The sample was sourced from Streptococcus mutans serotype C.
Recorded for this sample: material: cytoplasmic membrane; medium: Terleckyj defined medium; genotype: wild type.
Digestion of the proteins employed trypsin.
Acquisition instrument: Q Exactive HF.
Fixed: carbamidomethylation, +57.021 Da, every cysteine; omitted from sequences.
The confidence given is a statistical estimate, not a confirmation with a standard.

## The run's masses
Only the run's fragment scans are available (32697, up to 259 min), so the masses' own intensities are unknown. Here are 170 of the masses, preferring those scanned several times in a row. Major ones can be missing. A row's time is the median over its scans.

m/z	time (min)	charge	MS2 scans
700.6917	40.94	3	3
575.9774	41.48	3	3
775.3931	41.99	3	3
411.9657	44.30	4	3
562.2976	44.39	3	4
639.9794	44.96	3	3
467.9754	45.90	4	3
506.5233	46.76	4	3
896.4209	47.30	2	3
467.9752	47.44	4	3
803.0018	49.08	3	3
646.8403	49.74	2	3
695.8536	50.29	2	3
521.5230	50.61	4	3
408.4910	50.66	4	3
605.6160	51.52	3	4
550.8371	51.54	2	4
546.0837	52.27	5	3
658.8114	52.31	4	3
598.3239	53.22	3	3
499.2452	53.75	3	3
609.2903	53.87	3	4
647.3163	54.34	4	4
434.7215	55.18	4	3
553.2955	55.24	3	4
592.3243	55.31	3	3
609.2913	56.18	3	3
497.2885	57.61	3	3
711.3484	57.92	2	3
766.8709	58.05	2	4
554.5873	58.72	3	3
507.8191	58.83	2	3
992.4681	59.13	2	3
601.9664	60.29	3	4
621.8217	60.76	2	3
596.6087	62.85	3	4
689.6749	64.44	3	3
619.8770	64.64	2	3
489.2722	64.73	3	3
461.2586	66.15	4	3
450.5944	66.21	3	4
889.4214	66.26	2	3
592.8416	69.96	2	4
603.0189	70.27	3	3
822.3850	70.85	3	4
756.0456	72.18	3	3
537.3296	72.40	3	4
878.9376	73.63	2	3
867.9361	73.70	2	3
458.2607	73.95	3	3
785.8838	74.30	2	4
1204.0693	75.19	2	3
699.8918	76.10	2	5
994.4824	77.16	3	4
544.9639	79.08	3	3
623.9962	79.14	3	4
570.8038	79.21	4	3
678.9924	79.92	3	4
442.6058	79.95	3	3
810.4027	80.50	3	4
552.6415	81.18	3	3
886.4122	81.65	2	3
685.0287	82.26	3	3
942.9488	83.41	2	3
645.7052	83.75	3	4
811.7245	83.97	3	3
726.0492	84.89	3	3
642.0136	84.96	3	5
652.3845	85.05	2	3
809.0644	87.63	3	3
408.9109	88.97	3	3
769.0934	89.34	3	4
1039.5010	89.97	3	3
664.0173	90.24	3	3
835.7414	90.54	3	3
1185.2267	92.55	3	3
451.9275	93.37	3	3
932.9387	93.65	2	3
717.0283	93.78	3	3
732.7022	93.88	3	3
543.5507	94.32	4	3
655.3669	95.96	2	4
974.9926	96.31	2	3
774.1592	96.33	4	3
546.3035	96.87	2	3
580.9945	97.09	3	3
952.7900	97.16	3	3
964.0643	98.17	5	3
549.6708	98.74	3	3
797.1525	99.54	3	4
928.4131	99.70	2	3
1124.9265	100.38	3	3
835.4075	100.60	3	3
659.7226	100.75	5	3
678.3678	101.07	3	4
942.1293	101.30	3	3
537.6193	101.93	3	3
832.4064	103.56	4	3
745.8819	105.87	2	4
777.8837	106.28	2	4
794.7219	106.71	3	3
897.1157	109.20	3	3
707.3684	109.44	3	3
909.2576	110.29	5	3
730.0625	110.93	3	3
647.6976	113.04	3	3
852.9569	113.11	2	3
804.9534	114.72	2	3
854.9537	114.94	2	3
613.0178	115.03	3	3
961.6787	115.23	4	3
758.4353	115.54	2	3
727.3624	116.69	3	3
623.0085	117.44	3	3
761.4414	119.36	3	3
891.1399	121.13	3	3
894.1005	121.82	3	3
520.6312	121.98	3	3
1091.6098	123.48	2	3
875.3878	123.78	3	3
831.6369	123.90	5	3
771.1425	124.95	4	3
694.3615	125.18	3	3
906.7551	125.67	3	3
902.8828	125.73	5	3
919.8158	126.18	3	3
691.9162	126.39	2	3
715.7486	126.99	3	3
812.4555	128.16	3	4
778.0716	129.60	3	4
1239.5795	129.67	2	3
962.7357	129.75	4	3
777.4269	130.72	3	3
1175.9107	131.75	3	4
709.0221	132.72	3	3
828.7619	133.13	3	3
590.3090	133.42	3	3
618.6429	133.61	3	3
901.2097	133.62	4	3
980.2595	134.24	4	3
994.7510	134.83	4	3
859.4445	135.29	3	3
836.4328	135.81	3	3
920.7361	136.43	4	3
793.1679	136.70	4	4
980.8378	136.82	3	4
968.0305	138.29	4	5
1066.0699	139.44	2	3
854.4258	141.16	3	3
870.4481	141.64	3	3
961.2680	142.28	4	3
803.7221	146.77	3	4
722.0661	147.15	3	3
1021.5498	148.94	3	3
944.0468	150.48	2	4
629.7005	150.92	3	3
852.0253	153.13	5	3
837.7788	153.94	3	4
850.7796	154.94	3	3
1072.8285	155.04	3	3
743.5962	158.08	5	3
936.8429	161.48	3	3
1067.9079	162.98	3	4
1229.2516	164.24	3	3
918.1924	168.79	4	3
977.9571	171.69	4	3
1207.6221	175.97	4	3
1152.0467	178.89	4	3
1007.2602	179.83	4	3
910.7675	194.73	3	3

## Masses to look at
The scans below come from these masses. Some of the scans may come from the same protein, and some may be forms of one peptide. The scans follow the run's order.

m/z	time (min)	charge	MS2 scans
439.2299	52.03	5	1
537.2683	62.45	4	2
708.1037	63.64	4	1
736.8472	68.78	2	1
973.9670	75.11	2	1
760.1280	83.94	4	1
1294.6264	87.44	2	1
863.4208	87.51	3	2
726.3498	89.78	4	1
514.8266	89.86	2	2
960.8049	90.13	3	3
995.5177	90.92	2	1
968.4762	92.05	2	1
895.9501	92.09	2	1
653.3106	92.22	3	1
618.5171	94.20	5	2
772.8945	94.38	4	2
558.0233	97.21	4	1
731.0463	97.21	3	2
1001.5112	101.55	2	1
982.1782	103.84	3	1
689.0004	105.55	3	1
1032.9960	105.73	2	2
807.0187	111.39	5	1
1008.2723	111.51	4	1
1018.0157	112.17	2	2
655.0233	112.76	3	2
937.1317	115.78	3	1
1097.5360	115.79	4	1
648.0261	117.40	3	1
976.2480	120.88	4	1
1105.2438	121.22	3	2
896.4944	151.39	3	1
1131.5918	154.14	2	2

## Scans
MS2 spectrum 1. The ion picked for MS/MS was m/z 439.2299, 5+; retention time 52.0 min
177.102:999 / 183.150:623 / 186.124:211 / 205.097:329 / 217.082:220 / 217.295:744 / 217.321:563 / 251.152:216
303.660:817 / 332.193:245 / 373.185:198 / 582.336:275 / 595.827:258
Top candidate: GFAPIDESGKPFNLHHIGQK - 90%
From: LHH domain-containing protein (SMU_684, Q8DV32)
What each peak is:
- a2, 177.10
- GK internal, 186.12
- b2, 205.10
- ES internal, 217.08
- LH internal, 251.15
- y3, 332.19
- b4, 373.19
- y5, 582.34
- y10++, 595.83

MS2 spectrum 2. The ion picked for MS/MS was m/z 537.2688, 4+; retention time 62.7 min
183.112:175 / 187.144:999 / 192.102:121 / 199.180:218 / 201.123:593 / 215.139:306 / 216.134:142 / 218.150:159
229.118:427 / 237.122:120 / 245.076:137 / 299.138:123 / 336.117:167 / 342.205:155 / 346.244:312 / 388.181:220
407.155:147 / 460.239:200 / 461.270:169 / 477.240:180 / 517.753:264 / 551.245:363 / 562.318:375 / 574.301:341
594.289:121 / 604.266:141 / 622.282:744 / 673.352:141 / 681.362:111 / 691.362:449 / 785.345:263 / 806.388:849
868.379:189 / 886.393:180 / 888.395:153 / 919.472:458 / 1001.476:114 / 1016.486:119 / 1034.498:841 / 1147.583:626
Top candidate: SKGDYAYTILDLDETDKAK - 99%
From: D-3-phosphoglycerate dehydrogenase (IGS65_000500, A0AAX1K2S6)
What each peak is:
- TI-CO internal, 187.14
- y2-NH3, 201.12
- TI internal, 215.14
- b2, 216.13
- y2, 218.15
- LD internal, 229.12
- DE internal, 245.08
- GDY internal, 336.12
- y3, 346.24
- b4, 388.18
- GDYA internal, 407.16
- y8++, 460.24
- y4, 461.27
- y9++, 517.75
- b5, 551.25
- y5, 562.32
- y10++, 574.30
- a6, 594.29
- b6-H2O, 604.27
- b6, 622.28
- y6-H2O, 673.35
- y12++, 681.36
- y6, 691.36
- b7, 785.35
- y7, 806.39
- b8-H2O, 868.38
- b8, 886.39
- y8, 919.47
- y9-H2O, 1016.49
- y9, 1034.50
- y10, 1147.58

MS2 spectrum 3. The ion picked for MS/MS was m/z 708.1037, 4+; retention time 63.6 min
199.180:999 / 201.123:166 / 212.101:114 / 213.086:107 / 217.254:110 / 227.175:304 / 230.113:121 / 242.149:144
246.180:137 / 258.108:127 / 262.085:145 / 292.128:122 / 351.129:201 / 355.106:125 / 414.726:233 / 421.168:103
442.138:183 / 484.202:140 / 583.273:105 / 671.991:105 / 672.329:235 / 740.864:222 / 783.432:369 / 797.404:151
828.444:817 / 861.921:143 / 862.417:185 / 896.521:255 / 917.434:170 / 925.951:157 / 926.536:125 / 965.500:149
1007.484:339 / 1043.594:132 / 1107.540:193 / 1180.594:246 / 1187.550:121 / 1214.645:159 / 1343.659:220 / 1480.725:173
Top candidate: LLQTCSLYQEIHYSQHPQEEVVK - 99%
From: ABC transporter ATP-binding protein (IGS65_002850, A0AAX1K4I5)
What each peak is:
- a2, 199.18
- SL internal, 201.12
- QT-H2O internal, 212.10
- b2, 227.18
- QT internal, 230.11
- LQ internal, 242.15
- y2, 246.18
- QE internal, 258.11
- TC internal, 262.09
- YQ internal, 292.13
- y7++, 414.73
- YQE internal, 421.17
- PQEE internal, 484.20
- PQEEV internal, 583.27
- y16+++, 671.99
- y11++, 672.33
- y12++, 740.86
- y13++, 797.40
- y7, 828.44
- y14++, 861.92
- y14++ isotope, 862.42
- y15-NH3++, 917.43
- y15++, 925.95
- y8, 965.50
- y16++, 1007.48
- b9, 1107.54
- y10, 1180.59
- y19++, 1187.55
- y11, 1343.66
- y12, 1480.73

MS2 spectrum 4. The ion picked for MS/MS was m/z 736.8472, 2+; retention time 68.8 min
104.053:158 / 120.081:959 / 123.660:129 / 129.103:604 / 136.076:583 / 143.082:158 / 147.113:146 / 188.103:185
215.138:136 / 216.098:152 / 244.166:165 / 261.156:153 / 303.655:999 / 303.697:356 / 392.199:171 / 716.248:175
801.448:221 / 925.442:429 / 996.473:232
Top candidate: NTFNADSFALMNK - 99%
From: D-3-phosphoglycerate dehydrogenase (IGS65_000500, A0AAX1K2S6)
What each peak is:
- imm M, 104.05
- imm F, 120.08
- y1-H2O, 129.10
- y1, 147.11
- a2, 188.10
- b2, 216.10
- y2, 261.16
- y3, 392.20
- y8, 925.44
- y9, 996.47

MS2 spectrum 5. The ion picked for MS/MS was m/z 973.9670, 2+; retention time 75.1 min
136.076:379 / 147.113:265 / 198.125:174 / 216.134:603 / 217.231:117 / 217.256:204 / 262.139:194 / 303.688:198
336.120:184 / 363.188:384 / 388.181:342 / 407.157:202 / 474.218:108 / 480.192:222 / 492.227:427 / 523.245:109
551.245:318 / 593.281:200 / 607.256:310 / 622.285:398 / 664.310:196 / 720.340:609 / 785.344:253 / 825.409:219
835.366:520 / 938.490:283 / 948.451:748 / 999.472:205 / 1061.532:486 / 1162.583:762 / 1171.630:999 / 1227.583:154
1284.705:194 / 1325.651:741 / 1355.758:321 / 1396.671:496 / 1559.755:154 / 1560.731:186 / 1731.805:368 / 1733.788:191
Against scan 2, this peptide measures about 199.13 Da lighter. Recurring here: that scan's b2, b4, b5, b6 and b7. Moved by the same mass: that scan's y3 to 147.11 (y1 here), y4 to 262.14 (y2 here), y5 to 363.19 (y3 here), y6 to 492.23 (y4 here), y7 to 607.26 (y5 here).
Top candidate: SKGDYAYTILDLDETDK - 99%
From: D-3-phosphoglycerate dehydrogenase (IGS65_000500, A0AAX1K2S6)
What each peak is:
- imm Y, 136.08
- y1, 147.11
- b2-H2O, 198.13
- b2, 216.13
- y2, 262.14
- GDY internal, 336.12
- y3, 363.19
- b4, 388.18
- GDYA internal, 407.16
- y4-H2O, 474.22
- y4, 492.23
- b5, 551.25
- y5, 607.26
- b6, 622.29
- y6, 720.34
- b7, 785.34
- y7, 835.37
- y8, 948.45
- b9, 999.47
- y9, 1061.53
- y10, 1162.58
- b11, 1227.58
- y11, 1325.65
- y12, 1396.67
- y13, 1559.76
- y15, 1731.81

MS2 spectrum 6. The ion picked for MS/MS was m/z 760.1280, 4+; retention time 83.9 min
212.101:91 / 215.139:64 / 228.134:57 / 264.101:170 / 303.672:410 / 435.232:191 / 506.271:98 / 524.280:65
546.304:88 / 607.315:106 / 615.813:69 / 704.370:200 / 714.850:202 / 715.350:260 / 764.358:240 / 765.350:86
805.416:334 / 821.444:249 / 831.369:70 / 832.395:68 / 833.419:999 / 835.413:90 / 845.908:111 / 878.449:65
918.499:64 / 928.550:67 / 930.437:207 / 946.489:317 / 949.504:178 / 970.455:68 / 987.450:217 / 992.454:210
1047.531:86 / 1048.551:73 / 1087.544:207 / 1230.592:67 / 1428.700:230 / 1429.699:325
Top candidate: RFIETGEITNSVNFPNMHQTLTAPYR picked at isotope +1 - 35%; alternatively RFIETGEITNSVN[Deamidated]FPNMHQTLTAPYR - 25%; alternatively RFIETGEITNSVNFPN[Deamidated]MHQTLTAPYR - 15%; alternatively RFIETGEITN[Deamidated]SVNFPNMHQTLTAPYR - 5%
From: D-3-phosphoglycerate dehydrogenase (IGS65_000500, A0AAX1K2S6), if the peptide is right
What each peak is (top candidate):
- PN internal, 212.10
- IT internal, 215.14
- y3, 435.23
- y4, 506.27
- b9++, 524.28
- b4, 546.30
- y5, 607.32
- b11-H2O++, 615.81
- b6, 704.37
- y12++, 714.85
- y12++ isotope, 715.35
- a7, 805.42
- y7, 821.44
- b7, 833.42
- a8, 918.50
- b8, 946.49
- y8, 949.50
- b9, 1047.53
- b11-H2O, 1230.59
- y12, 1428.70
- y12 isotope, 1429.70

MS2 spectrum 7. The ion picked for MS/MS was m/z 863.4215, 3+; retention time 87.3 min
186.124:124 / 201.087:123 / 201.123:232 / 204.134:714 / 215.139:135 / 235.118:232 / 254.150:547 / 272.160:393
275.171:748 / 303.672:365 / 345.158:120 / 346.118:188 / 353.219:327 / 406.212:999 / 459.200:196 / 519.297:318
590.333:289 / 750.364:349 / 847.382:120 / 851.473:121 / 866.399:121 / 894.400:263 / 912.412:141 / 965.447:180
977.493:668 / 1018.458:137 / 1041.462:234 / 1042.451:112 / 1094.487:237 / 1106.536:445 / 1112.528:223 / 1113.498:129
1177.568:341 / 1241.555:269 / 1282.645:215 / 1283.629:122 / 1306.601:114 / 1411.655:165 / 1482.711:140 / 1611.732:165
Top candidate: GITVFPHVGGSTEEAELNCAIMAGK - 99%
From: D-3-phosphoglycerate dehydrogenase (IGS65_000500, A0AAX1K2S6)
What each peak is:
- y2-H2O, 186.12
- EA internal, 201.09
- TV internal, 201.12
- y2, 204.13
- IT internal, 215.14
- PH internal, 235.12
- b3-H2O, 254.15
- b3, 272.16
- y3, 275.17
- CAI internal, 345.16
- NCA internal, 346.12
- b4-H2O, 353.22
- y4, 406.21
- LNCA internal, 459.20
- y5, 519.30
- y6, 590.33
- y7, 750.36
- y8-NH3, 847.38
- b8, 851.47
- y9, 977.49
- y10, 1106.54
- y11, 1177.57
- b13, 1282.65
- y12, 1306.60
- b15, 1482.71

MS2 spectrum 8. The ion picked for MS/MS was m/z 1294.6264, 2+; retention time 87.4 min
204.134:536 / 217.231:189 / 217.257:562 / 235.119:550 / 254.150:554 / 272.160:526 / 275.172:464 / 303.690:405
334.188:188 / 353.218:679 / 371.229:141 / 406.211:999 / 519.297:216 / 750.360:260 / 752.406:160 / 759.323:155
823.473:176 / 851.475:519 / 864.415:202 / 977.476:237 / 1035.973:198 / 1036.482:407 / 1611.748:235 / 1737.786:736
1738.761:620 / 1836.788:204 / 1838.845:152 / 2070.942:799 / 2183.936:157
Same neutral mass as scan 7, at another charge and at about the same time. The peaks in common include that scan's b3, b8, y2, y3, y4, y5, y7 and y9.
Top candidate: GITVFPHVGGSTEEAELNCAIMAGK - 99%
From: D-3-phosphoglycerate dehydrogenase (IGS65_000500, A0AAX1K2S6)
What each peak is:
- y2, 204.13
- PH internal, 235.12
- b3-H2O, 254.15
- b3, 272.16
- y3, 275.17
- PHV internal, 334.19
- b4-H2O, 353.22
- b4, 371.23
- y4, 406.21
- y5, 519.30
- y7, 750.36
- b7, 752.41
- b8, 851.48
- y8, 864.42
- y9, 977.48
- y20++, 1035.97
- y20++ isotope, 1036.48
- b16, 1611.75
- y17, 1737.79
- y20, 2070.94

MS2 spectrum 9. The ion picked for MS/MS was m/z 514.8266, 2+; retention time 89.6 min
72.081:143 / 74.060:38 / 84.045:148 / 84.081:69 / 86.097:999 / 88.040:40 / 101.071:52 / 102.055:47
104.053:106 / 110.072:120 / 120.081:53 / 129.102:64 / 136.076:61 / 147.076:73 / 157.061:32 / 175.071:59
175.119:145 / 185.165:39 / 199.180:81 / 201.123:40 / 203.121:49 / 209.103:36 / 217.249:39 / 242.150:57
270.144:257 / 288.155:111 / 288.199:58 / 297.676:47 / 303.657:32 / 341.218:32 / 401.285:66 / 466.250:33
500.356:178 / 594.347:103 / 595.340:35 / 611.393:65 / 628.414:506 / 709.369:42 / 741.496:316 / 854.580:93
Top candidate: SSLIQVLLR - 99%
From: ABC transporter ATP-binding protein (IGS65_002850, A0AAX1K4I5)
What each peak is:
- imm V, 72.08
- imm Q-NH3, 84.05
- imm L/I, 86.10
- imm Q, 101.07
- a2, 147.08
- b2-H2O, 157.06
- b2, 175.07
- y1, 175.12
- SL internal, 201.12
- IQ internal, 242.15
- b3-H2O, 270.14
- b3, 288.16
- y2, 288.20
- IQV internal, 341.22
- y3, 401.29
- y4, 500.36
- y5-NH3, 611.39
- y5, 628.41
- y6, 741.50
- y7, 854.58

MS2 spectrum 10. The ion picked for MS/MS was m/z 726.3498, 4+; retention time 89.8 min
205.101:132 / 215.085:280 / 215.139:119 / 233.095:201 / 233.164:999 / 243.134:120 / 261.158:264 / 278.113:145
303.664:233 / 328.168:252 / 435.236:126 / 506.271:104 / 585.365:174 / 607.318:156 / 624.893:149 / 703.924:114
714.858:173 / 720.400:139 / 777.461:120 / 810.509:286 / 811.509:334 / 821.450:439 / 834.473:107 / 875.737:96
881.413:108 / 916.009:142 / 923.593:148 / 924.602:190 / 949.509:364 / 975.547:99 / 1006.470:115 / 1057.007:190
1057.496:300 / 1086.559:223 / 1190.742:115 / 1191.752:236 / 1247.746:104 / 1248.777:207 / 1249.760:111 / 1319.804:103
Top candidate: no confident match

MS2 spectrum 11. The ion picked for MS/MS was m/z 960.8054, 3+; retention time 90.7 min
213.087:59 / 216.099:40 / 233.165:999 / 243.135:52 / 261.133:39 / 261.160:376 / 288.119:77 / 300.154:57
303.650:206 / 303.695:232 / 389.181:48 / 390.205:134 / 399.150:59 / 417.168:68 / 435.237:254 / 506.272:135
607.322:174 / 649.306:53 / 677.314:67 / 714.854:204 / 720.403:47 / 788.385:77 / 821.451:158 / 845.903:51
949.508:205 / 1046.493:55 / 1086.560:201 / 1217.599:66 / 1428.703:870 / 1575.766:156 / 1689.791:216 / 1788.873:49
Top candidate: FIETGEITNSVNFPNMHQTLTAPYR - 99%
From: D-3-phosphoglycerate dehydrogenase (IGS65_000500, A0AAX1K2S6)
What each peak is:
- TN internal, 216.10
- a2, 233.17
- IE internal, 243.14
- b2, 261.16
- ETG internal, 288.12
- GEI internal, 300.15
- b3, 390.21
- y3, 435.24
- y4, 506.27
- y5, 607.32
- b6, 677.31
- y12++, 714.85
- y6, 720.40
- y13++, 788.39
- y7, 821.45
- y8, 949.51
- y9, 1086.56
- y10, 1217.60
- y12, 1428.70
- y13, 1575.77
- y14, 1689.79
- y15, 1788.87

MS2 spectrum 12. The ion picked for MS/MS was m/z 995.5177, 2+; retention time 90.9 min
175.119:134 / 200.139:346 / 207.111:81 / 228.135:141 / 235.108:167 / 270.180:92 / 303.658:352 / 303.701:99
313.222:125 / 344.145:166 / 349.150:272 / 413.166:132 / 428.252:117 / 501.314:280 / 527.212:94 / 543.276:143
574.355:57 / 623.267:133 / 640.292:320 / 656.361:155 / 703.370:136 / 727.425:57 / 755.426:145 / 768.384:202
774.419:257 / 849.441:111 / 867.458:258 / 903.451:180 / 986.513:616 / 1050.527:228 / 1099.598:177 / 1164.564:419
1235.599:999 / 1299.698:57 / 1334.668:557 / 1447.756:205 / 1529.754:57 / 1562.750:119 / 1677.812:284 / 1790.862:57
Top candidate: AKIDDLVANFEASDNIVR - 99%
From: D-3-phosphoglycerate dehydrogenase (IGS65_000500, A0AAX1K2S6)
What each peak is:
- y1, 175.12
- b2, 200.14
- NI internal, 228.14
- b3, 313.22
- IDD internal, 344.15
- b4, 428.25
- y4, 501.31
- b5, 543.28
- b6, 656.36
- y6, 703.37
- b7, 755.43
- y7, 774.42
- y8, 903.45
- parent-H2O++, 986.51
- y9, 1050.53
- y10, 1164.56
- y11, 1235.60
- y12, 1334.67
- y13, 1447.76
- y15, 1677.81

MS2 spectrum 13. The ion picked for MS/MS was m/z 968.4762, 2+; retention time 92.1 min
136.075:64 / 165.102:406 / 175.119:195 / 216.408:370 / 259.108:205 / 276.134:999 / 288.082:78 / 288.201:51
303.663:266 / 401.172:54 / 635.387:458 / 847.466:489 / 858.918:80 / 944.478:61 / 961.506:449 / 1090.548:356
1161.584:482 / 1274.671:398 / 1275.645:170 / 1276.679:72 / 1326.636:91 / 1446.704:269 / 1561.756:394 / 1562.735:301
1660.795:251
Top candidate: FQVDGDLAENPDAYIIR - 99%
From: D-3-phosphoglycerate dehydrogenase (IGS65_000500, A0AAX1K2S6)
What each peak is:
- imm Y, 136.08
- y1, 175.12
- b2-NH3, 259.11
- b2, 276.13
- DGD internal, 288.08
- y2, 288.20
- y5, 635.39
- y7, 847.47
- y8-NH3, 944.48
- y8, 961.51
- y9, 1090.55
- y10, 1161.58
- y11, 1274.67
- y13, 1446.70
- y14, 1561.76
- y15, 1660.80

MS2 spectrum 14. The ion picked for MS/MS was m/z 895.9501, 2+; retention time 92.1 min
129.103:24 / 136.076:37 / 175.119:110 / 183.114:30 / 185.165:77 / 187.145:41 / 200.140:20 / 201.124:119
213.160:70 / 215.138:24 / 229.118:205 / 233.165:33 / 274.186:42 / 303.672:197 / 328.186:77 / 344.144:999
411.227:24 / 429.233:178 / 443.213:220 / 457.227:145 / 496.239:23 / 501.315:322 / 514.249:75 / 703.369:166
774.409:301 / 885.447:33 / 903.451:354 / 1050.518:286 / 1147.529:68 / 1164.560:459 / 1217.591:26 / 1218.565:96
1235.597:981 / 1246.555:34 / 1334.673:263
Relative to scan 12, the neutral mass is about 199.14 Da lighter. Recurring here: scan 12's y4, y6, y7, y8, y9, y10, y11 and y12. Shifted by that mass: scan 12's b4 to 229.12 (b2 here), b5 to 344.14 (b3 here), b6 to 457.23 (b4 here).
Top candidate: IDDLVANFEASDNIVR - 99%
From: D-3-phosphoglycerate dehydrogenase (IGS65_000500, A0AAX1K2S6)
What each peak is:
- y1, 175.12
- LV-CO internal, 185.17
- a2, 201.12
- LV internal, 213.16
- b2, 229.12
- y2, 274.19
- DLV internal, 328.19
- b3, 344.14
- a4, 429.23
- DDLV internal, 443.21
- b4, 457.23
- y4, 501.32
- y6, 703.37
- y7, 774.41
- y8-H2O, 885.45
- y8, 903.45
- y9, 1050.52
- y10-NH3, 1147.53
- y10, 1164.56
- y11-H2O, 1217.59
- y11-NH3, 1218.57
- y11, 1235.60
- y12, 1334.67

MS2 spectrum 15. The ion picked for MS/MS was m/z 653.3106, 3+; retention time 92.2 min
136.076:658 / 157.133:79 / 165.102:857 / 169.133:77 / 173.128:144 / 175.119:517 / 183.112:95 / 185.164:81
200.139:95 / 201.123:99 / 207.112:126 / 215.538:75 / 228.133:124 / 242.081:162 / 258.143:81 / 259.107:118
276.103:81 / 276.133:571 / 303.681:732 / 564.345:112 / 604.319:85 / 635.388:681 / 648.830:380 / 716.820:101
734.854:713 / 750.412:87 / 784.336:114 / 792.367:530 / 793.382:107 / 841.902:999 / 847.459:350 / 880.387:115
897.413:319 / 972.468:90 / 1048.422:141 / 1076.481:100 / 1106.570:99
Compared with scan 13, the neutral mass is about 21.97 Da heavier. The peaks in common include scan 13's b2, y1, y5 and y7.
Top candidate: FQVDGDLAENPDAYIIR with a sodium ion in place of a proton (+21.982 Da) (unlocalised) - 90%
From: D-3-phosphoglycerate dehydrogenase (IGS65_000500, A0AAX1K2S6)
What each peak is:
- imm Y, 136.08
- y1, 175.12
- QV-CO internal, 200.14
- QV internal, 228.13
- b2-NH3, 259.11
- b2, 276.13
- y4, 564.35
- y5, 635.39
- y11++, 648.83
- y13++, 734.85
- y6, 750.41
- y14++, 792.37
- y15++, 841.90
- y7, 847.46
- y16-NH3++, 897.41

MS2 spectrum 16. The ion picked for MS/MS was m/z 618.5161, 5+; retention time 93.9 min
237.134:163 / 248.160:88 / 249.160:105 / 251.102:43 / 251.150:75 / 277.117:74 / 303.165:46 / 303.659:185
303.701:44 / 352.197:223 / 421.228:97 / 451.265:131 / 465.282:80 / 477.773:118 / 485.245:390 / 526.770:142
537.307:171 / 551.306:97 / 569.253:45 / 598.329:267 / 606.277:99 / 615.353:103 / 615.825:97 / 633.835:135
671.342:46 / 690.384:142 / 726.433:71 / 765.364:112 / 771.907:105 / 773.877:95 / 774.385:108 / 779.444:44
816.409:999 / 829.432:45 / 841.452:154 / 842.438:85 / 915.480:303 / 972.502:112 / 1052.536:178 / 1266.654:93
Top candidate: RVNDLKDIFENSDYITIHVPLNDETK - 99%
From: D-3-phosphoglycerate dehydrogenase (IGS65_000500, A0AAX1K2S6)
What each peak is:
- HV internal, 237.13
- y2, 248.16
- IH internal, 251.15
- FE internal, 277.12
- TIH internal, 352.20
- b7++, 421.23
- TIHV internal, 451.27
- ITIH internal, 465.28
- b8++, 477.77
- b4, 485.25
- y9++, 526.77
- b9++, 551.31
- PLNDE internal, 569.25
- b5, 598.33
- y5, 606.28
- b10++, 615.83
- y11++, 633.84
- y12++, 690.38
- b6, 726.43
- b13-NH3++, 765.36
- y13++, 771.91
- b13++, 773.88
- b13++ isotope, 774.39
- y7, 816.41
- y14++, 829.43
- b7, 841.45
- y8, 915.48
- y9, 1052.54
- y11, 1266.65

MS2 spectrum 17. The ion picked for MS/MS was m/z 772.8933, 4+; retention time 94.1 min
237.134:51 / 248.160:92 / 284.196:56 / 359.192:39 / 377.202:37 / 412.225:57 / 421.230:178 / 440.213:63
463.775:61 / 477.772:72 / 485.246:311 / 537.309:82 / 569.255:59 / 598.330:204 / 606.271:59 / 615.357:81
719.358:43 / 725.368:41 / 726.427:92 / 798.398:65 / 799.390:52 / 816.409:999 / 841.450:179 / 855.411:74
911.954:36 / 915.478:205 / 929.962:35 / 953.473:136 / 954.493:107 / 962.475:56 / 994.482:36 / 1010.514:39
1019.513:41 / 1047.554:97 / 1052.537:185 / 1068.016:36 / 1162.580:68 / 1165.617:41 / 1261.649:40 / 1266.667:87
Same neutral mass as scan 16, at another charge and at about the same time. Shared peaks include scan 16's b7++, b8++, y2, y5, y7, y8, y9 and y11.
Top candidate: RVNDLKDIFENSDYITIHVPLNDETK - 99%
From: D-3-phosphoglycerate dehydrogenase (IGS65_000500, A0AAX1K2S6)
What each peak is:
- HV internal, 237.13
- y2, 248.16
- y3-H2O, 359.19
- y3, 377.20
- b7-H2O++, 412.23
- b7++, 421.23
- PLND internal, 440.21
- b8++, 477.77
- b4, 485.25
- PLNDE internal, 569.26
- b5, 598.33
- y5, 606.27
- y6, 719.36
- b18+++, 725.37
- b6, 726.43
- y7-H2O, 798.40
- y7-NH3, 799.39
- y7, 816.41
- b7, 841.45
- b14++, 855.41
- b15++, 911.95
- y8, 915.48
- y16++, 929.96
- b16-H2O++, 953.47
- b16++, 962.48
- y17++, 994.48
- y9, 1052.54
- y18++, 1068.02
- y10, 1165.62
- y11, 1266.67

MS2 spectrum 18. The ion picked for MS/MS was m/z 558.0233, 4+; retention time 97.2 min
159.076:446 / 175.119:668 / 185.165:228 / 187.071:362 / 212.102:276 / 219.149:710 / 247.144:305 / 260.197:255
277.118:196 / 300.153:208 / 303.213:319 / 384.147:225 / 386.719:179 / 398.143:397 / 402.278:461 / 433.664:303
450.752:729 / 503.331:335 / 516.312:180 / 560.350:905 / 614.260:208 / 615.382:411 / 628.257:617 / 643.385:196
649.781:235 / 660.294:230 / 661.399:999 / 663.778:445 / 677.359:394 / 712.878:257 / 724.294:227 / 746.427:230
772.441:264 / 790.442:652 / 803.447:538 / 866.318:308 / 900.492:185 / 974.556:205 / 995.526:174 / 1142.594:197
Top candidate: GELVDNEALFEALETGTVKR + a calcium ion in place of two protons (+37.947 Da) (site open) - 90%
From: D-3-phosphoglycerate dehydrogenase (IGS65_000500, A0AAX1K2S6)
What each peak is:
- a2, 159.08
- y1, 175.12
- b2, 187.07
- FE internal, 277.12
- b3, 300.15
- y2, 303.21
- y7-H2O++, 386.72
- y3, 402.28
- y4, 503.33
- y5, 560.35
- y6-H2O, 643.39
- y6, 661.40
- y7, 790.44
- b8, 866.32
- y9, 974.56

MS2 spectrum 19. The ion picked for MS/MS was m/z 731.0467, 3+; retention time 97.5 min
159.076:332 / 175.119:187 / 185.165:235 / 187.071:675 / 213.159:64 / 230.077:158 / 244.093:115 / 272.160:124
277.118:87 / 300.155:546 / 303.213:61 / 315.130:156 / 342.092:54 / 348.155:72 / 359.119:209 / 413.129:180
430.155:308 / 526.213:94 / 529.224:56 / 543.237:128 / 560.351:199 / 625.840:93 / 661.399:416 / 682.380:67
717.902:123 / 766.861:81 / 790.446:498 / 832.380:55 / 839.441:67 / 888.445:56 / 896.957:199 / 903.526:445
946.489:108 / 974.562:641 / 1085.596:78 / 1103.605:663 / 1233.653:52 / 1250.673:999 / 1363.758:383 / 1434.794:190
Against scan 18, this peptide measures about 37.95 Da lighter. Shared peaks include that scan's b2, b3, y1, y2, y5, y6, y7 and y9.
Top candidate: GELVDNEALFEALETGTVKR - 99%
From: D-3-phosphoglycerate dehydrogenase (IGS65_000500, A0AAX1K2S6)
What each peak is:
- a2, 159.08
- y1, 175.12
- LV-CO internal, 185.17
- b2, 187.07
- LV internal, 213.16
- DN internal, 230.08
- NE internal, 244.09
- a3, 272.16
- FE internal, 277.12
- b3, 300.16
- y2, 303.21
- NEA internal, 315.13
- FEA internal, 348.16
- DNE internal, 359.12
- DNEA internal, 430.16
- y5, 560.35
- y11++, 625.84
- y6, 661.40
- y12++, 682.38
- y13++, 717.90
- y7, 790.45
- y15++, 839.44
- y16-NH3++, 888.45
- y16++, 896.96
- y8, 903.53
- y17++, 946.49
- y9, 974.56
- y10-H2O, 1085.60
- y10, 1103.61
- y11-NH3, 1233.65
- y11, 1250.67
- y12, 1363.76
- y13, 1434.79

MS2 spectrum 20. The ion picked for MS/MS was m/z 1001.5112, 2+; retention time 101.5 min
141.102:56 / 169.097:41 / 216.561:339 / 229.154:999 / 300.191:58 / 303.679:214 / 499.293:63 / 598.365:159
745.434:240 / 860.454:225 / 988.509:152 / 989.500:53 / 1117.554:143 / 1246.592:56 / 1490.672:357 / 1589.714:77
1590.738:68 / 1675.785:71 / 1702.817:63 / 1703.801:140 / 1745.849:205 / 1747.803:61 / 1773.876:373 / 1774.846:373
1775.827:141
Top candidate: RITQVFDQEEEDVLAPL - 99%
From: ABC transporter ATP-binding protein (IGS65_002850, A0AAX1K4I5)
What each peak is:
- AP-CO internal, 141.10
- AP internal, 169.10
- y2, 229.15
- y3, 300.19
- b4, 499.29
- b5, 598.37
- b6, 745.43
- b7, 860.45
- b8, 988.51
- b9, 1117.55
- b10, 1246.59
- b12, 1490.67
- b13, 1589.71
- b14, 1702.82
- a15, 1745.85
- b15, 1773.88

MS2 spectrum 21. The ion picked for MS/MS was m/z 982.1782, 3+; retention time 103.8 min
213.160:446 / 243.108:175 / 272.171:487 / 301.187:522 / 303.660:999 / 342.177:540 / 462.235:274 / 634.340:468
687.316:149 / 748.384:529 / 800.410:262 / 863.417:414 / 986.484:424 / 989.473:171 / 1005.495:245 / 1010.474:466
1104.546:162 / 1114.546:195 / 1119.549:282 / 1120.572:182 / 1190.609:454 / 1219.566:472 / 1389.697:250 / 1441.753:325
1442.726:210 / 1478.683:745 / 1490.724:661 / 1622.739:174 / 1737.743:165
Top candidate: KVSDEQLWQVLDIAQASDFVNQKPGK picked at isotope +1 - 90%
From: ABC transporter ATP-binding protein (IGS65_002850, A0AAX1K4I5)
What each peak is:
- y3, 301.19
- VNQ internal, 342.18
- b6, 687.32
- b7, 800.41
- b8, 986.48
- b18-NH3++, 1005.50
- b9, 1114.55
- y20-NH3++, 1120.57
- y11, 1190.61
- y13, 1389.70
- b12, 1441.75

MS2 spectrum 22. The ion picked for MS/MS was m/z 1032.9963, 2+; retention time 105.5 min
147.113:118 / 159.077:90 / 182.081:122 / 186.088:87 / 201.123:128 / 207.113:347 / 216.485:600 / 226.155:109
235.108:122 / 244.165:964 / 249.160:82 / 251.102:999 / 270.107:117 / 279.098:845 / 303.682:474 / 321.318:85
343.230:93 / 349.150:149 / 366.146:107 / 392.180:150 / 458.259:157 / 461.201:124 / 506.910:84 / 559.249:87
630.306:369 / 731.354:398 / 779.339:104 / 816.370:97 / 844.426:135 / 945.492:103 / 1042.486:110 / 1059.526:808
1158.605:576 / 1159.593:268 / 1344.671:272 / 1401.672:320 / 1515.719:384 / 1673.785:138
Top candidate: DYISANGWVNTLTGDDVPK - 99%
From: D-3-phosphoglycerate dehydrogenase (IGS65_000500, A0AAX1K2S6)
What each peak is:
- y1, 147.11
- SA internal, 159.08
- AN internal, 186.09
- IS internal, 201.12
- y2-H2O, 226.16
- y2, 244.17
- a2, 251.10
- b2, 279.10
- y3, 343.23
- b3, 392.18
- y4, 458.26
- b4-H2O, 461.20
- y6, 630.31
- y7, 731.35
- y8, 844.43
- y9, 945.49
- y10-NH3, 1042.49
- y10, 1059.53
- y11, 1158.61
- y12, 1344.67
- y14, 1515.72
- y16, 1673.79

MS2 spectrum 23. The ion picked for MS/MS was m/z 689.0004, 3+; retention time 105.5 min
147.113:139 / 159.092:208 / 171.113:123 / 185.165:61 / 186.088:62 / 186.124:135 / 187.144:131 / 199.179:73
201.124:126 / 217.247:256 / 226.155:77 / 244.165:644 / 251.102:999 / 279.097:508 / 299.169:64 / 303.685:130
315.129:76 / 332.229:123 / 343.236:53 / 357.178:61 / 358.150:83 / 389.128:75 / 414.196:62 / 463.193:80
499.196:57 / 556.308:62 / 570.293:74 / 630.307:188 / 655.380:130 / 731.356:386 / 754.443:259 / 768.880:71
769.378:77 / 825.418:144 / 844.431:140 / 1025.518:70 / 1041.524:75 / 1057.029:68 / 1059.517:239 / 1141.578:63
The same neutral mass as scan 22, in a different charge state and at about the same time. The peaks in common include that scan's b2, y1, y2, y3, y6, y7, y8 and y10.
Top candidate: DYISANGWVNTLTGDDVPK - 90%
From: D-3-phosphoglycerate dehydrogenase (IGS65_000500, A0AAX1K2S6)
What each peak is:
- y1, 147.11
- imm W, 159.09
- AN internal, 186.09
- IS internal, 201.12
- y2-H2O, 226.16
- y2, 244.17
- a2, 251.10
- b2, 279.10
- y3, 343.24
- y7-H2O++, 357.18
- NGW internal, 358.15
- TGDD internal, 389.13
- y6, 630.31
- y7, 731.36
- y8, 844.43
- y10-H2O, 1041.52
- y10, 1059.52
- y11-NH3, 1141.58

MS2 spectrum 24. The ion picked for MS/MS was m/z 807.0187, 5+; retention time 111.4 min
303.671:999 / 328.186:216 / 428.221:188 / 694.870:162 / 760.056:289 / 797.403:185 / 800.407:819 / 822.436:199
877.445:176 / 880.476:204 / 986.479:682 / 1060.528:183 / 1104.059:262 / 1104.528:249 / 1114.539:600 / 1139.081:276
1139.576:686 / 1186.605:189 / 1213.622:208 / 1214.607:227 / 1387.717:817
Top candidate: KVSDEQLWQVLDIAQASDFVN[Deamidated]QKPGKLDAQVEAFGR - 55%; alternatively KVSDEQLWQVLDIAQASDFVNQKPGKLDAQVEAFGR picked at isotope +1 - 20%; alternatively KVSDEQLWQVLDIAQASDFVNQ[Deamidated]KPGKLDAQVEAFGR - 5%
From: ABC transporter ATP-binding protein (IGS65_002850, A0AAX1K4I5)
What each peak is (top candidate):
- VLD internal, 328.19
- y21+++, 760.06
- b7, 800.41
- y15++, 822.44
- y8, 877.45
- b8, 986.48
- y19++, 1060.53
- y20++, 1104.06
- b9, 1114.54
- y21++, 1139.58
- b10, 1213.62
- y13, 1387.72

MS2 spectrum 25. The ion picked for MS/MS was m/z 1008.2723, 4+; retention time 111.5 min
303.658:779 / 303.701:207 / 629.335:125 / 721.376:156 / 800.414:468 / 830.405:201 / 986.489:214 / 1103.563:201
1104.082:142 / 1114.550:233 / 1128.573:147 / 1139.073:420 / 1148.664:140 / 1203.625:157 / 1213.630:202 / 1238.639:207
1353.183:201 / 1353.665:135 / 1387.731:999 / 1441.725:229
Top candidate: KVSDEQLWQVLDIAQASDFVNQKPGKLDAQVEAFGR - 90%
From: ABC transporter ATP-binding protein (IGS65_002850, A0AAX1K4I5)
What each peak is:
- b12++, 721.38
- b7, 800.41
- b8, 986.49
- y20++, 1103.56
- b9, 1114.55
- b20-NH3++, 1128.57
- y21++, 1139.07
- b10, 1213.63
- y23++, 1238.64
- y13, 1387.73
- b12, 1441.73

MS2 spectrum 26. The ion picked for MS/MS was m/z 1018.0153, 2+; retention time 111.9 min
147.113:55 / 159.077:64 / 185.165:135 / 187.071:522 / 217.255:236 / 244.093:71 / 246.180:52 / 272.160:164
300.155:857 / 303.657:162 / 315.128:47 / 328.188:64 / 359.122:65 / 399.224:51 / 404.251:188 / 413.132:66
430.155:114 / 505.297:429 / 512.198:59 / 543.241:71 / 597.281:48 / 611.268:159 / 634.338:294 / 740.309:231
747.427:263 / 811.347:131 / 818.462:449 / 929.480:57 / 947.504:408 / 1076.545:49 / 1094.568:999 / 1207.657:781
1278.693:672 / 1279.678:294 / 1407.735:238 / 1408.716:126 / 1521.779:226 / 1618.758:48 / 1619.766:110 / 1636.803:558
Relative to scan 19, this peptide measures about 156.10 Da lighter. The peaks in common include that scan's b2 and b3. Shifted by that mass: that scan's y2 to 147.11 (y1 here), y5 to 404.25 (y4 here), y6 to 505.30 (y5 here), y7 to 634.34 (y6 here), y8 to 747.43 (y7 here).
Top candidate: GELVDNEALFEALETGTVK - 99%
From: D-3-phosphoglycerate dehydrogenase (IGS65_000500, A0AAX1K2S6)
What each peak is:
- y1, 147.11
- a2, 159.08
- b2, 187.07
- NE internal, 244.09
- y2, 246.18
- a3, 272.16
- b3, 300.16
- NEA internal, 315.13
- LVD internal, 328.19
- DNE internal, 359.12
- b4, 399.22
- y4, 404.25
- DNEA internal, 430.16
- y5, 505.30
- b6-NH3, 611.27
- y6, 634.34
- b7-NH3, 740.31
- y7, 747.43
- b8-NH3, 811.35
- y8, 818.46
- y9, 947.50
- y10, 1094.57
- y11, 1207.66
- y12, 1278.69
- y13, 1407.74
- y14, 1521.78
- y15-NH3, 1619.77
- y15, 1636.80

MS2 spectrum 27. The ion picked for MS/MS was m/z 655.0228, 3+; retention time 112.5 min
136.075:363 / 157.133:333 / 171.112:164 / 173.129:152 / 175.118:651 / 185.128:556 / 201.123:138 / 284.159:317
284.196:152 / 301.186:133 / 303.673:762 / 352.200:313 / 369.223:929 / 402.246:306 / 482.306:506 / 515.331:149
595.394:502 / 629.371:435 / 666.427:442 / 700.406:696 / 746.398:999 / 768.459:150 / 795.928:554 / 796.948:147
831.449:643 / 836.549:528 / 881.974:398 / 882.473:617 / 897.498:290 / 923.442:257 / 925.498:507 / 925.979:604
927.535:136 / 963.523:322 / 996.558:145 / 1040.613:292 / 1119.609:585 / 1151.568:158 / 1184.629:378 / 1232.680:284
Top candidate: LSTAVSNLDINIANILNR with a sodium ion in place of a proton (+21.982 Da) (unlocalised) - 90%
From: D-3-phosphoglycerate dehydrogenase (IGS65_000500, A0AAX1K2S6)
What each peak is:
- IA-CO internal, 157.13
- AV internal, 171.11
- a2, 173.13
- y1, 175.12
- IA internal, 185.13
- b2, 201.12
- b3-H2O, 284.16
- y3, 402.25
- y4, 515.33
- y5, 629.37
- y6, 700.41
- y13++, 746.40
- y14++, 795.93
- y15++, 831.45
- y16++, 881.97
- y16++ isotope, 882.47
- b9, 923.44
- y17++, 925.50
- y8, 927.54
- y9, 1040.61

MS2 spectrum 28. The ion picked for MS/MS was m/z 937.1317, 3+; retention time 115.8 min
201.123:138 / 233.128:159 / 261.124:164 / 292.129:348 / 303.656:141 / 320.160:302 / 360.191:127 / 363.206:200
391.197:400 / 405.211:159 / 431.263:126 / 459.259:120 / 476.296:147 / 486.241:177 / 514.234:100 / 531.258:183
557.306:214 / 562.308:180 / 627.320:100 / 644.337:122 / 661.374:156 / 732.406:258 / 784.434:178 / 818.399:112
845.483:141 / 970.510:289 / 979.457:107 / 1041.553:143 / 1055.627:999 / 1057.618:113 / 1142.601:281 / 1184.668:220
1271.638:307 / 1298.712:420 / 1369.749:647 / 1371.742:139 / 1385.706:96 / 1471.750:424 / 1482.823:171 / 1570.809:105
Top candidate: LGM[Oxidation]NVLGYDPYVSIETAWNISSHVK - 90%
From: D-3-phosphoglycerate dehydrogenase (IGS65_000500, A0AAX1K2S6)
What each peak is:
- PYV internal, 360.19
- b5-NH3, 514.23
- b5, 531.26
- y5, 557.31
- b6-NH3, 627.32
- b6, 644.34
- y7, 784.43
- y8, 970.51
- b9, 979.46
- y9, 1041.55
- y10, 1142.60
- y11, 1271.64
- y13, 1471.75
- y14, 1570.81
Apparently also in the isolation window: VGYAIANEPLIAVMNAVK/2 at m/z 937.02, with b3 320.16, b4 391.20, y4 431.26, y6 661.37, y7 732.41, b8 818.40, y10 1055.63, y11 1184.67, y12 1298.71, y13 1369.75

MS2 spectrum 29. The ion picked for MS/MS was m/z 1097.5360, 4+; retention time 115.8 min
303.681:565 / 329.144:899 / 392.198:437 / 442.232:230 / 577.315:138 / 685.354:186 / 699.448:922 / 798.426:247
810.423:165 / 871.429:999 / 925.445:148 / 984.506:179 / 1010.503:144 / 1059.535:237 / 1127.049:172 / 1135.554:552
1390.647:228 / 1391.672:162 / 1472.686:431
Top candidate: VNDLKDIFENSDYITIHVPLNDETKNTFNADSFALMNK picked at isotope +1 - 85%
From: D-3-phosphoglycerate dehydrogenase (IGS65_000500, A0AAX1K2S6)
What each peak is:
- b3, 329.14
- y3, 392.20
- b4, 442.23
- b6, 685.35
- b7, 798.43
- y7, 810.42
- y8, 925.45
- y20-NH3++, 1127.05
- y20++, 1135.55
- b12, 1390.65
- y36+++, 1391.67
- y13, 1472.69

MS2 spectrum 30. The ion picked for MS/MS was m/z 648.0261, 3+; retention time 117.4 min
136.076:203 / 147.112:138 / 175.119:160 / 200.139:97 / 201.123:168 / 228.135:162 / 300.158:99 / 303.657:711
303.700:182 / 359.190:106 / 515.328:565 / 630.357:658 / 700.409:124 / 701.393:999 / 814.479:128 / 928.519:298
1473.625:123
Compared with scan 27, this peptide measures about 20.99 Da lighter. Shared peaks include that scan's b2, y1 and y4.
Top candidate: LSTAVSNLDINIAN[Deamidated]ILNR - 85%; alternatively LSTAVSNLDINIANILN[Deamidated]R - 5%
From: D-3-phosphoglycerate dehydrogenase (IGS65_000500, A0AAX1K2S6)
What each peak is (top candidate):
- y1, 175.12
- NL-CO internal, 200.14
- b2, 201.12
- NL internal, 228.14
- IAN[Deamidated] internal, 300.16
- STAV internal, 359.19
- y4, 515.33
- y5, 630.36
- y6, 701.39
- y7, 814.48
- y8, 928.52

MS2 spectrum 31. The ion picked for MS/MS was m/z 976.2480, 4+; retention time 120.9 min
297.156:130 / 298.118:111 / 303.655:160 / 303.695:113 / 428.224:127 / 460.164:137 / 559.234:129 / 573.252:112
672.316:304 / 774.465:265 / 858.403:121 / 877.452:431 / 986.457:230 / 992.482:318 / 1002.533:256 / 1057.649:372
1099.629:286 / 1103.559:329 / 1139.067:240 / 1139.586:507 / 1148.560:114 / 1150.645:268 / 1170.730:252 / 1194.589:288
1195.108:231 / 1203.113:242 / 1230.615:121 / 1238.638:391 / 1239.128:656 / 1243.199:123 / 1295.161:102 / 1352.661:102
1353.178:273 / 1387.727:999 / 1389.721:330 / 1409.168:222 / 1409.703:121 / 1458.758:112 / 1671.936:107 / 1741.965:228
Against scan 25, this peptide measures about 128.10 Da lighter. Shared peaks include scan 25's y13, y20++, y21++ and y23++. Shifted by that mass: that scan's b7 to 672.32 (b6 here), b8 to 858.40 (b7 here), b9 to 986.46 (b8 here).
Top candidate: VSDEQLWQVLDIAQASDFVNQKPGKLDAQVEAFGR - 90%
From: ABC transporter ATP-binding protein (IGS65_002850, A0AAX1K4I5)
What each peak is:
- SDEQ internal, 460.16
- b5, 559.23
- b6, 672.32
- b7, 858.40
- y8, 877.45
- b8, 986.46
- y9, 992.48
- y18++, 1002.53
- y20++, 1103.56
- y21++, 1139.07
- y22-NH3++, 1194.59
- y22++, 1203.11
- y23++, 1238.64
- y24++, 1295.16
- y13, 1387.73
- b12-NH3, 1409.70
- y27++, 1458.76

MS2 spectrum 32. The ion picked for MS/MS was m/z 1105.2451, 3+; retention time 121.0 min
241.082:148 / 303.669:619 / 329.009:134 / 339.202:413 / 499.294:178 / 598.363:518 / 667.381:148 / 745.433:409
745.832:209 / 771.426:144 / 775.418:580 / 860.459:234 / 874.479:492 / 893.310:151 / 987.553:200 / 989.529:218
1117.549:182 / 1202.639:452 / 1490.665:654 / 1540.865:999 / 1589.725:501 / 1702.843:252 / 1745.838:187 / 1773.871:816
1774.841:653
Relative to scan 20, the neutral mass is about 1311.71 Da heavier. Recurring here: scan 20's b5, b6, b7, b9, b12, b13, b14 and b15. Moved by the same mass: scan 20's y2 to 1540.87 (y14 here).
Top candidate: RITQVFDQEEEDVLAPLQSQLVSDDVLVK - 90%
From: ABC transporter ATP-binding protein (IGS65_002850, A0AAX1K4I5)
What each peak is:
- PLQ internal, 339.20
- b4, 499.29
- b5, 598.36
- b6, 745.43
- b12++, 745.83
- y7, 775.42
- b7, 860.46
- y8, 874.48
- y9, 987.55
- b9, 1117.55
- y11, 1202.64
- b12, 1490.67
- y14, 1540.87
- b13, 1589.73
- b14, 1702.84
- b15, 1773.87

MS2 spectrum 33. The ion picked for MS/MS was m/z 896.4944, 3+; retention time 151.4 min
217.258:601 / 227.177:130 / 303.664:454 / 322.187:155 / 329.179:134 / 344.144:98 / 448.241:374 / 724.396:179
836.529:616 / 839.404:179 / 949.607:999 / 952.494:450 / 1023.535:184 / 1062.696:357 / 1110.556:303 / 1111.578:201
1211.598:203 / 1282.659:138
Top candidate: ALLKEAPLLILDDATSALDYLTEAK - 90%
From: ABC transporter ATP-binding protein (IGS65_002850, A0AAX1K4I5)
What each peak is:
- LL internal, 227.18
- y3-H2O, 329.18
- LDD internal, 344.14
- y4, 448.24
- y6, 724.40
- b8, 836.53
- y7, 839.40
- b9, 949.61
- y8, 952.49
- y9, 1023.54
- b10, 1062.70
- y10, 1110.56
- y11, 1211.60
- y12, 1282.66

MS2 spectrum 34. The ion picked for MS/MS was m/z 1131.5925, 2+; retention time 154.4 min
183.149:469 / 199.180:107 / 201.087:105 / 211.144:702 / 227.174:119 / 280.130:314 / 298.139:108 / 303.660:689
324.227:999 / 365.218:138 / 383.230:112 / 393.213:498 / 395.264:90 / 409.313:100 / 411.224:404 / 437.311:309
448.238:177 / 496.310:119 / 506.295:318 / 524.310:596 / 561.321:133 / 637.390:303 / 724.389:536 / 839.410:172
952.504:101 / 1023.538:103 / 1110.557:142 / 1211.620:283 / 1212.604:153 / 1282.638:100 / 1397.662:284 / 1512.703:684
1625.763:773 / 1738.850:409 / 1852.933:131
Against scan 33, this peptide measures about 425.29 Da lighter. Recurring here: that scan's y4, y6, y7, y8, y9, y10, y11 and y12. Shifted by that mass: that scan's b9 to 524.31 (b5 here).
Top candidate: EAPLLILDDATSALDYLTEAK - 99%
From: ABC transporter ATP-binding protein (IGS65_002850, A0AAX1K4I5)
What each peak is:
- PL-CO internal, 183.15
- LL-CO internal, 199.18
- b2, 201.09
- PL internal, 211.14
- LL internal, 227.17
- b3-H2O, 280.13
- b3, 298.14
- PLL internal, 324.23
- a4, 383.23
- b4-H2O, 393.21
- APLL internal, 395.26
- b4, 411.22
- PLLI internal, 437.31
- y4, 448.24
- a5, 496.31
- b5-H2O, 506.30
- b5, 524.31
- y5, 561.32
- b6, 637.39
- y6, 724.39
- y7, 839.41
- y8, 952.50
- y9, 1023.54
- y10, 1110.56
- y11, 1211.62
- y12, 1282.64
- y13, 1397.66
- y14, 1512.70
- y15, 1625.76
- y16, 1738.85

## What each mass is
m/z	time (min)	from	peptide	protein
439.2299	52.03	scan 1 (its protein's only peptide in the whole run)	GFAPIDESGKPFNLHHIGQK	LHH domain-containing protein (Q8DV32) (rests on one peptide)
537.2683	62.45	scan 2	SKGDYAYTILDLDETDKAK	D-3-phosphoglycerate dehydrogenase (A0AAX1K2S6)
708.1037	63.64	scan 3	LLQTCSLYQEIHYSQHPQEEVVK	ABC transporter ATP-binding protein (A0AAX1K4I5)
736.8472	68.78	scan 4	NTFNADSFALMNK	D-3-phosphoglycerate dehydrogenase (A0AAX1K2S6)
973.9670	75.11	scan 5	SKGDYAYTILDLDETDK	D-3-phosphoglycerate dehydrogenase (A0AAX1K2S6)
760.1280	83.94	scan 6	RFIETGEITNSVNFPNMHQTLTAPYR picked at isotope +1 (only a guess)	D-3-phosphoglycerate dehydrogenase (A0AAX1K2S6), if the peptide is right
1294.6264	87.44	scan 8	GITVFPHVGGSTEEAELNCAIMAGK	D-3-phosphoglycerate dehydrogenase (A0AAX1K2S6)
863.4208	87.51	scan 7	GITVFPHVGGSTEEAELNCAIMAGK	D-3-phosphoglycerate dehydrogenase (A0AAX1K2S6)
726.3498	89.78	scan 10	unknown	-
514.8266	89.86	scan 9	SSLIQVLLR	ABC transporter ATP-binding protein (A0AAX1K4I5)
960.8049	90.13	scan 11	FIETGEITNSVNFPNMHQTLTAPYR	D-3-phosphoglycerate dehydrogenase (A0AAX1K2S6)
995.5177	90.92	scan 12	AKIDDLVANFEASDNIVR	D-3-phosphoglycerate dehydrogenase (A0AAX1K2S6)
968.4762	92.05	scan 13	FQVDGDLAENPDAYIIR	D-3-phosphoglycerate dehydrogenase (A0AAX1K2S6)
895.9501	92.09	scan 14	IDDLVANFEASDNIVR	D-3-phosphoglycerate dehydrogenase (A0AAX1K2S6)
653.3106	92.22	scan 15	FQVDGDLAENPDAYIIR and a sodium ion in place of a proton (+21.982 Da), position not fixed by the fragments	D-3-phosphoglycerate dehydrogenase (A0AAX1K2S6)
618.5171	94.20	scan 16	RVNDLKDIFENSDYITIHVPLNDETK	D-3-phosphoglycerate dehydrogenase (A0AAX1K2S6)
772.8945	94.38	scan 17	RVNDLKDIFENSDYITIHVPLNDETK	D-3-phosphoglycerate dehydrogenase (A0AAX1K2S6)
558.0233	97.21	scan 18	GELVDNEALFEALETGTVKR + a calcium ion in place of two protons (+37.947 Da) (site open)	D-3-phosphoglycerate dehydrogenase (A0AAX1K2S6)
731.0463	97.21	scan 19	GELVDNEALFEALETGTVKR	D-3-phosphoglycerate dehydrogenase (A0AAX1K2S6)
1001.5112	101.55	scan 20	RITQVFDQEEEDVLAPL	ABC transporter ATP-binding protein (A0AAX1K4I5)
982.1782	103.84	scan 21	KVSDEQLWQVLDIAQASDFVNQKPGK picked at isotope +1	ABC transporter ATP-binding protein (A0AAX1K4I5)
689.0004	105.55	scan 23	DYISANGWVNTLTGDDVPK	D-3-phosphoglycerate dehydrogenase (A0AAX1K2S6)
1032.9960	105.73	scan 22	DYISANGWVNTLTGDDVPK	D-3-phosphoglycerate dehydrogenase (A0AAX1K2S6)
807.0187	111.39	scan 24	KVSDEQLWQVLDIAQASDFVN[Deamidated]QKPGKLDAQVEAFGR (modification uncertain)	ABC transporter ATP-binding protein (A0AAX1K4I5)
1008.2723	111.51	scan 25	KVSDEQLWQVLDIAQASDFVNQKPGKLDAQVEAFGR	ABC transporter ATP-binding protein (A0AAX1K4I5)
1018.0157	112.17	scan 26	GELVDNEALFEALETGTVK	D-3-phosphoglycerate dehydrogenase (A0AAX1K2S6)
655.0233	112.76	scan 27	LSTAVSNLDINIANILNR, carrying a sodium ion in place of a proton (+21.982 Da) at an undetermined site	D-3-phosphoglycerate dehydrogenase (A0AAX1K2S6)
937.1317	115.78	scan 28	LGM[Oxidation]NVLGYDPYVSIETAWNISSHVK	D-3-phosphoglycerate dehydrogenase (A0AAX1K2S6)
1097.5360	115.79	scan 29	VNDLKDIFENSDYITIHVPLNDETKNTFNADSFALMNK picked at isotope +1	D-3-phosphoglycerate dehydrogenase (A0AAX1K2S6)
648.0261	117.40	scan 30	LSTAVSNLDINIAN[Deamidated]ILNR (site uncertain)	D-3-phosphoglycerate dehydrogenase (A0AAX1K2S6)
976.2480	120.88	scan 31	VSDEQLWQVLDIAQASDFVNQKPGKLDAQVEAFGR	ABC transporter ATP-binding protein (A0AAX1K4I5)
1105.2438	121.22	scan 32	RITQVFDQEEEDVLAPLQSQLVSDDVLVK	ABC transporter ATP-binding protein (A0AAX1K4I5)
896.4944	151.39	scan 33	ALLKEAPLLILDDATSALDYLTEAK	ABC transporter ATP-binding protein (A0AAX1K4I5)
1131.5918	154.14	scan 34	EAPLLILDDATSALDYLTEAK	ABC transporter ATP-binding protein (A0AAX1K4I5)

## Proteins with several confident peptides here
- Scans 2, 4, 5, 7, 8, 11, 12, 13, 14, 15, 16, 17, 18, 19, 22, 23, 26, 27, 28, 29 and 30: 15 peptides of D-3-phosphoglycerate dehydrogenase (IGS65_000500, A0AAX1K2S6). These scans cover residues 23-39, 102-120, 158-221, 231-250, 265-289, 294-318 and 333-385 of its 393 residues. Scan 6 may belong here too.
- Scans 3, 9, 20, 21, 24, 25, 31, 32, 33 and 34: 9 peptides of ABC transporter ATP-binding protein (IGS65_002850, A0AAX1K4I5). These scans cover residues 305-333, 373-381, 434-469, 484-508 and 555-577 of its 577 residues.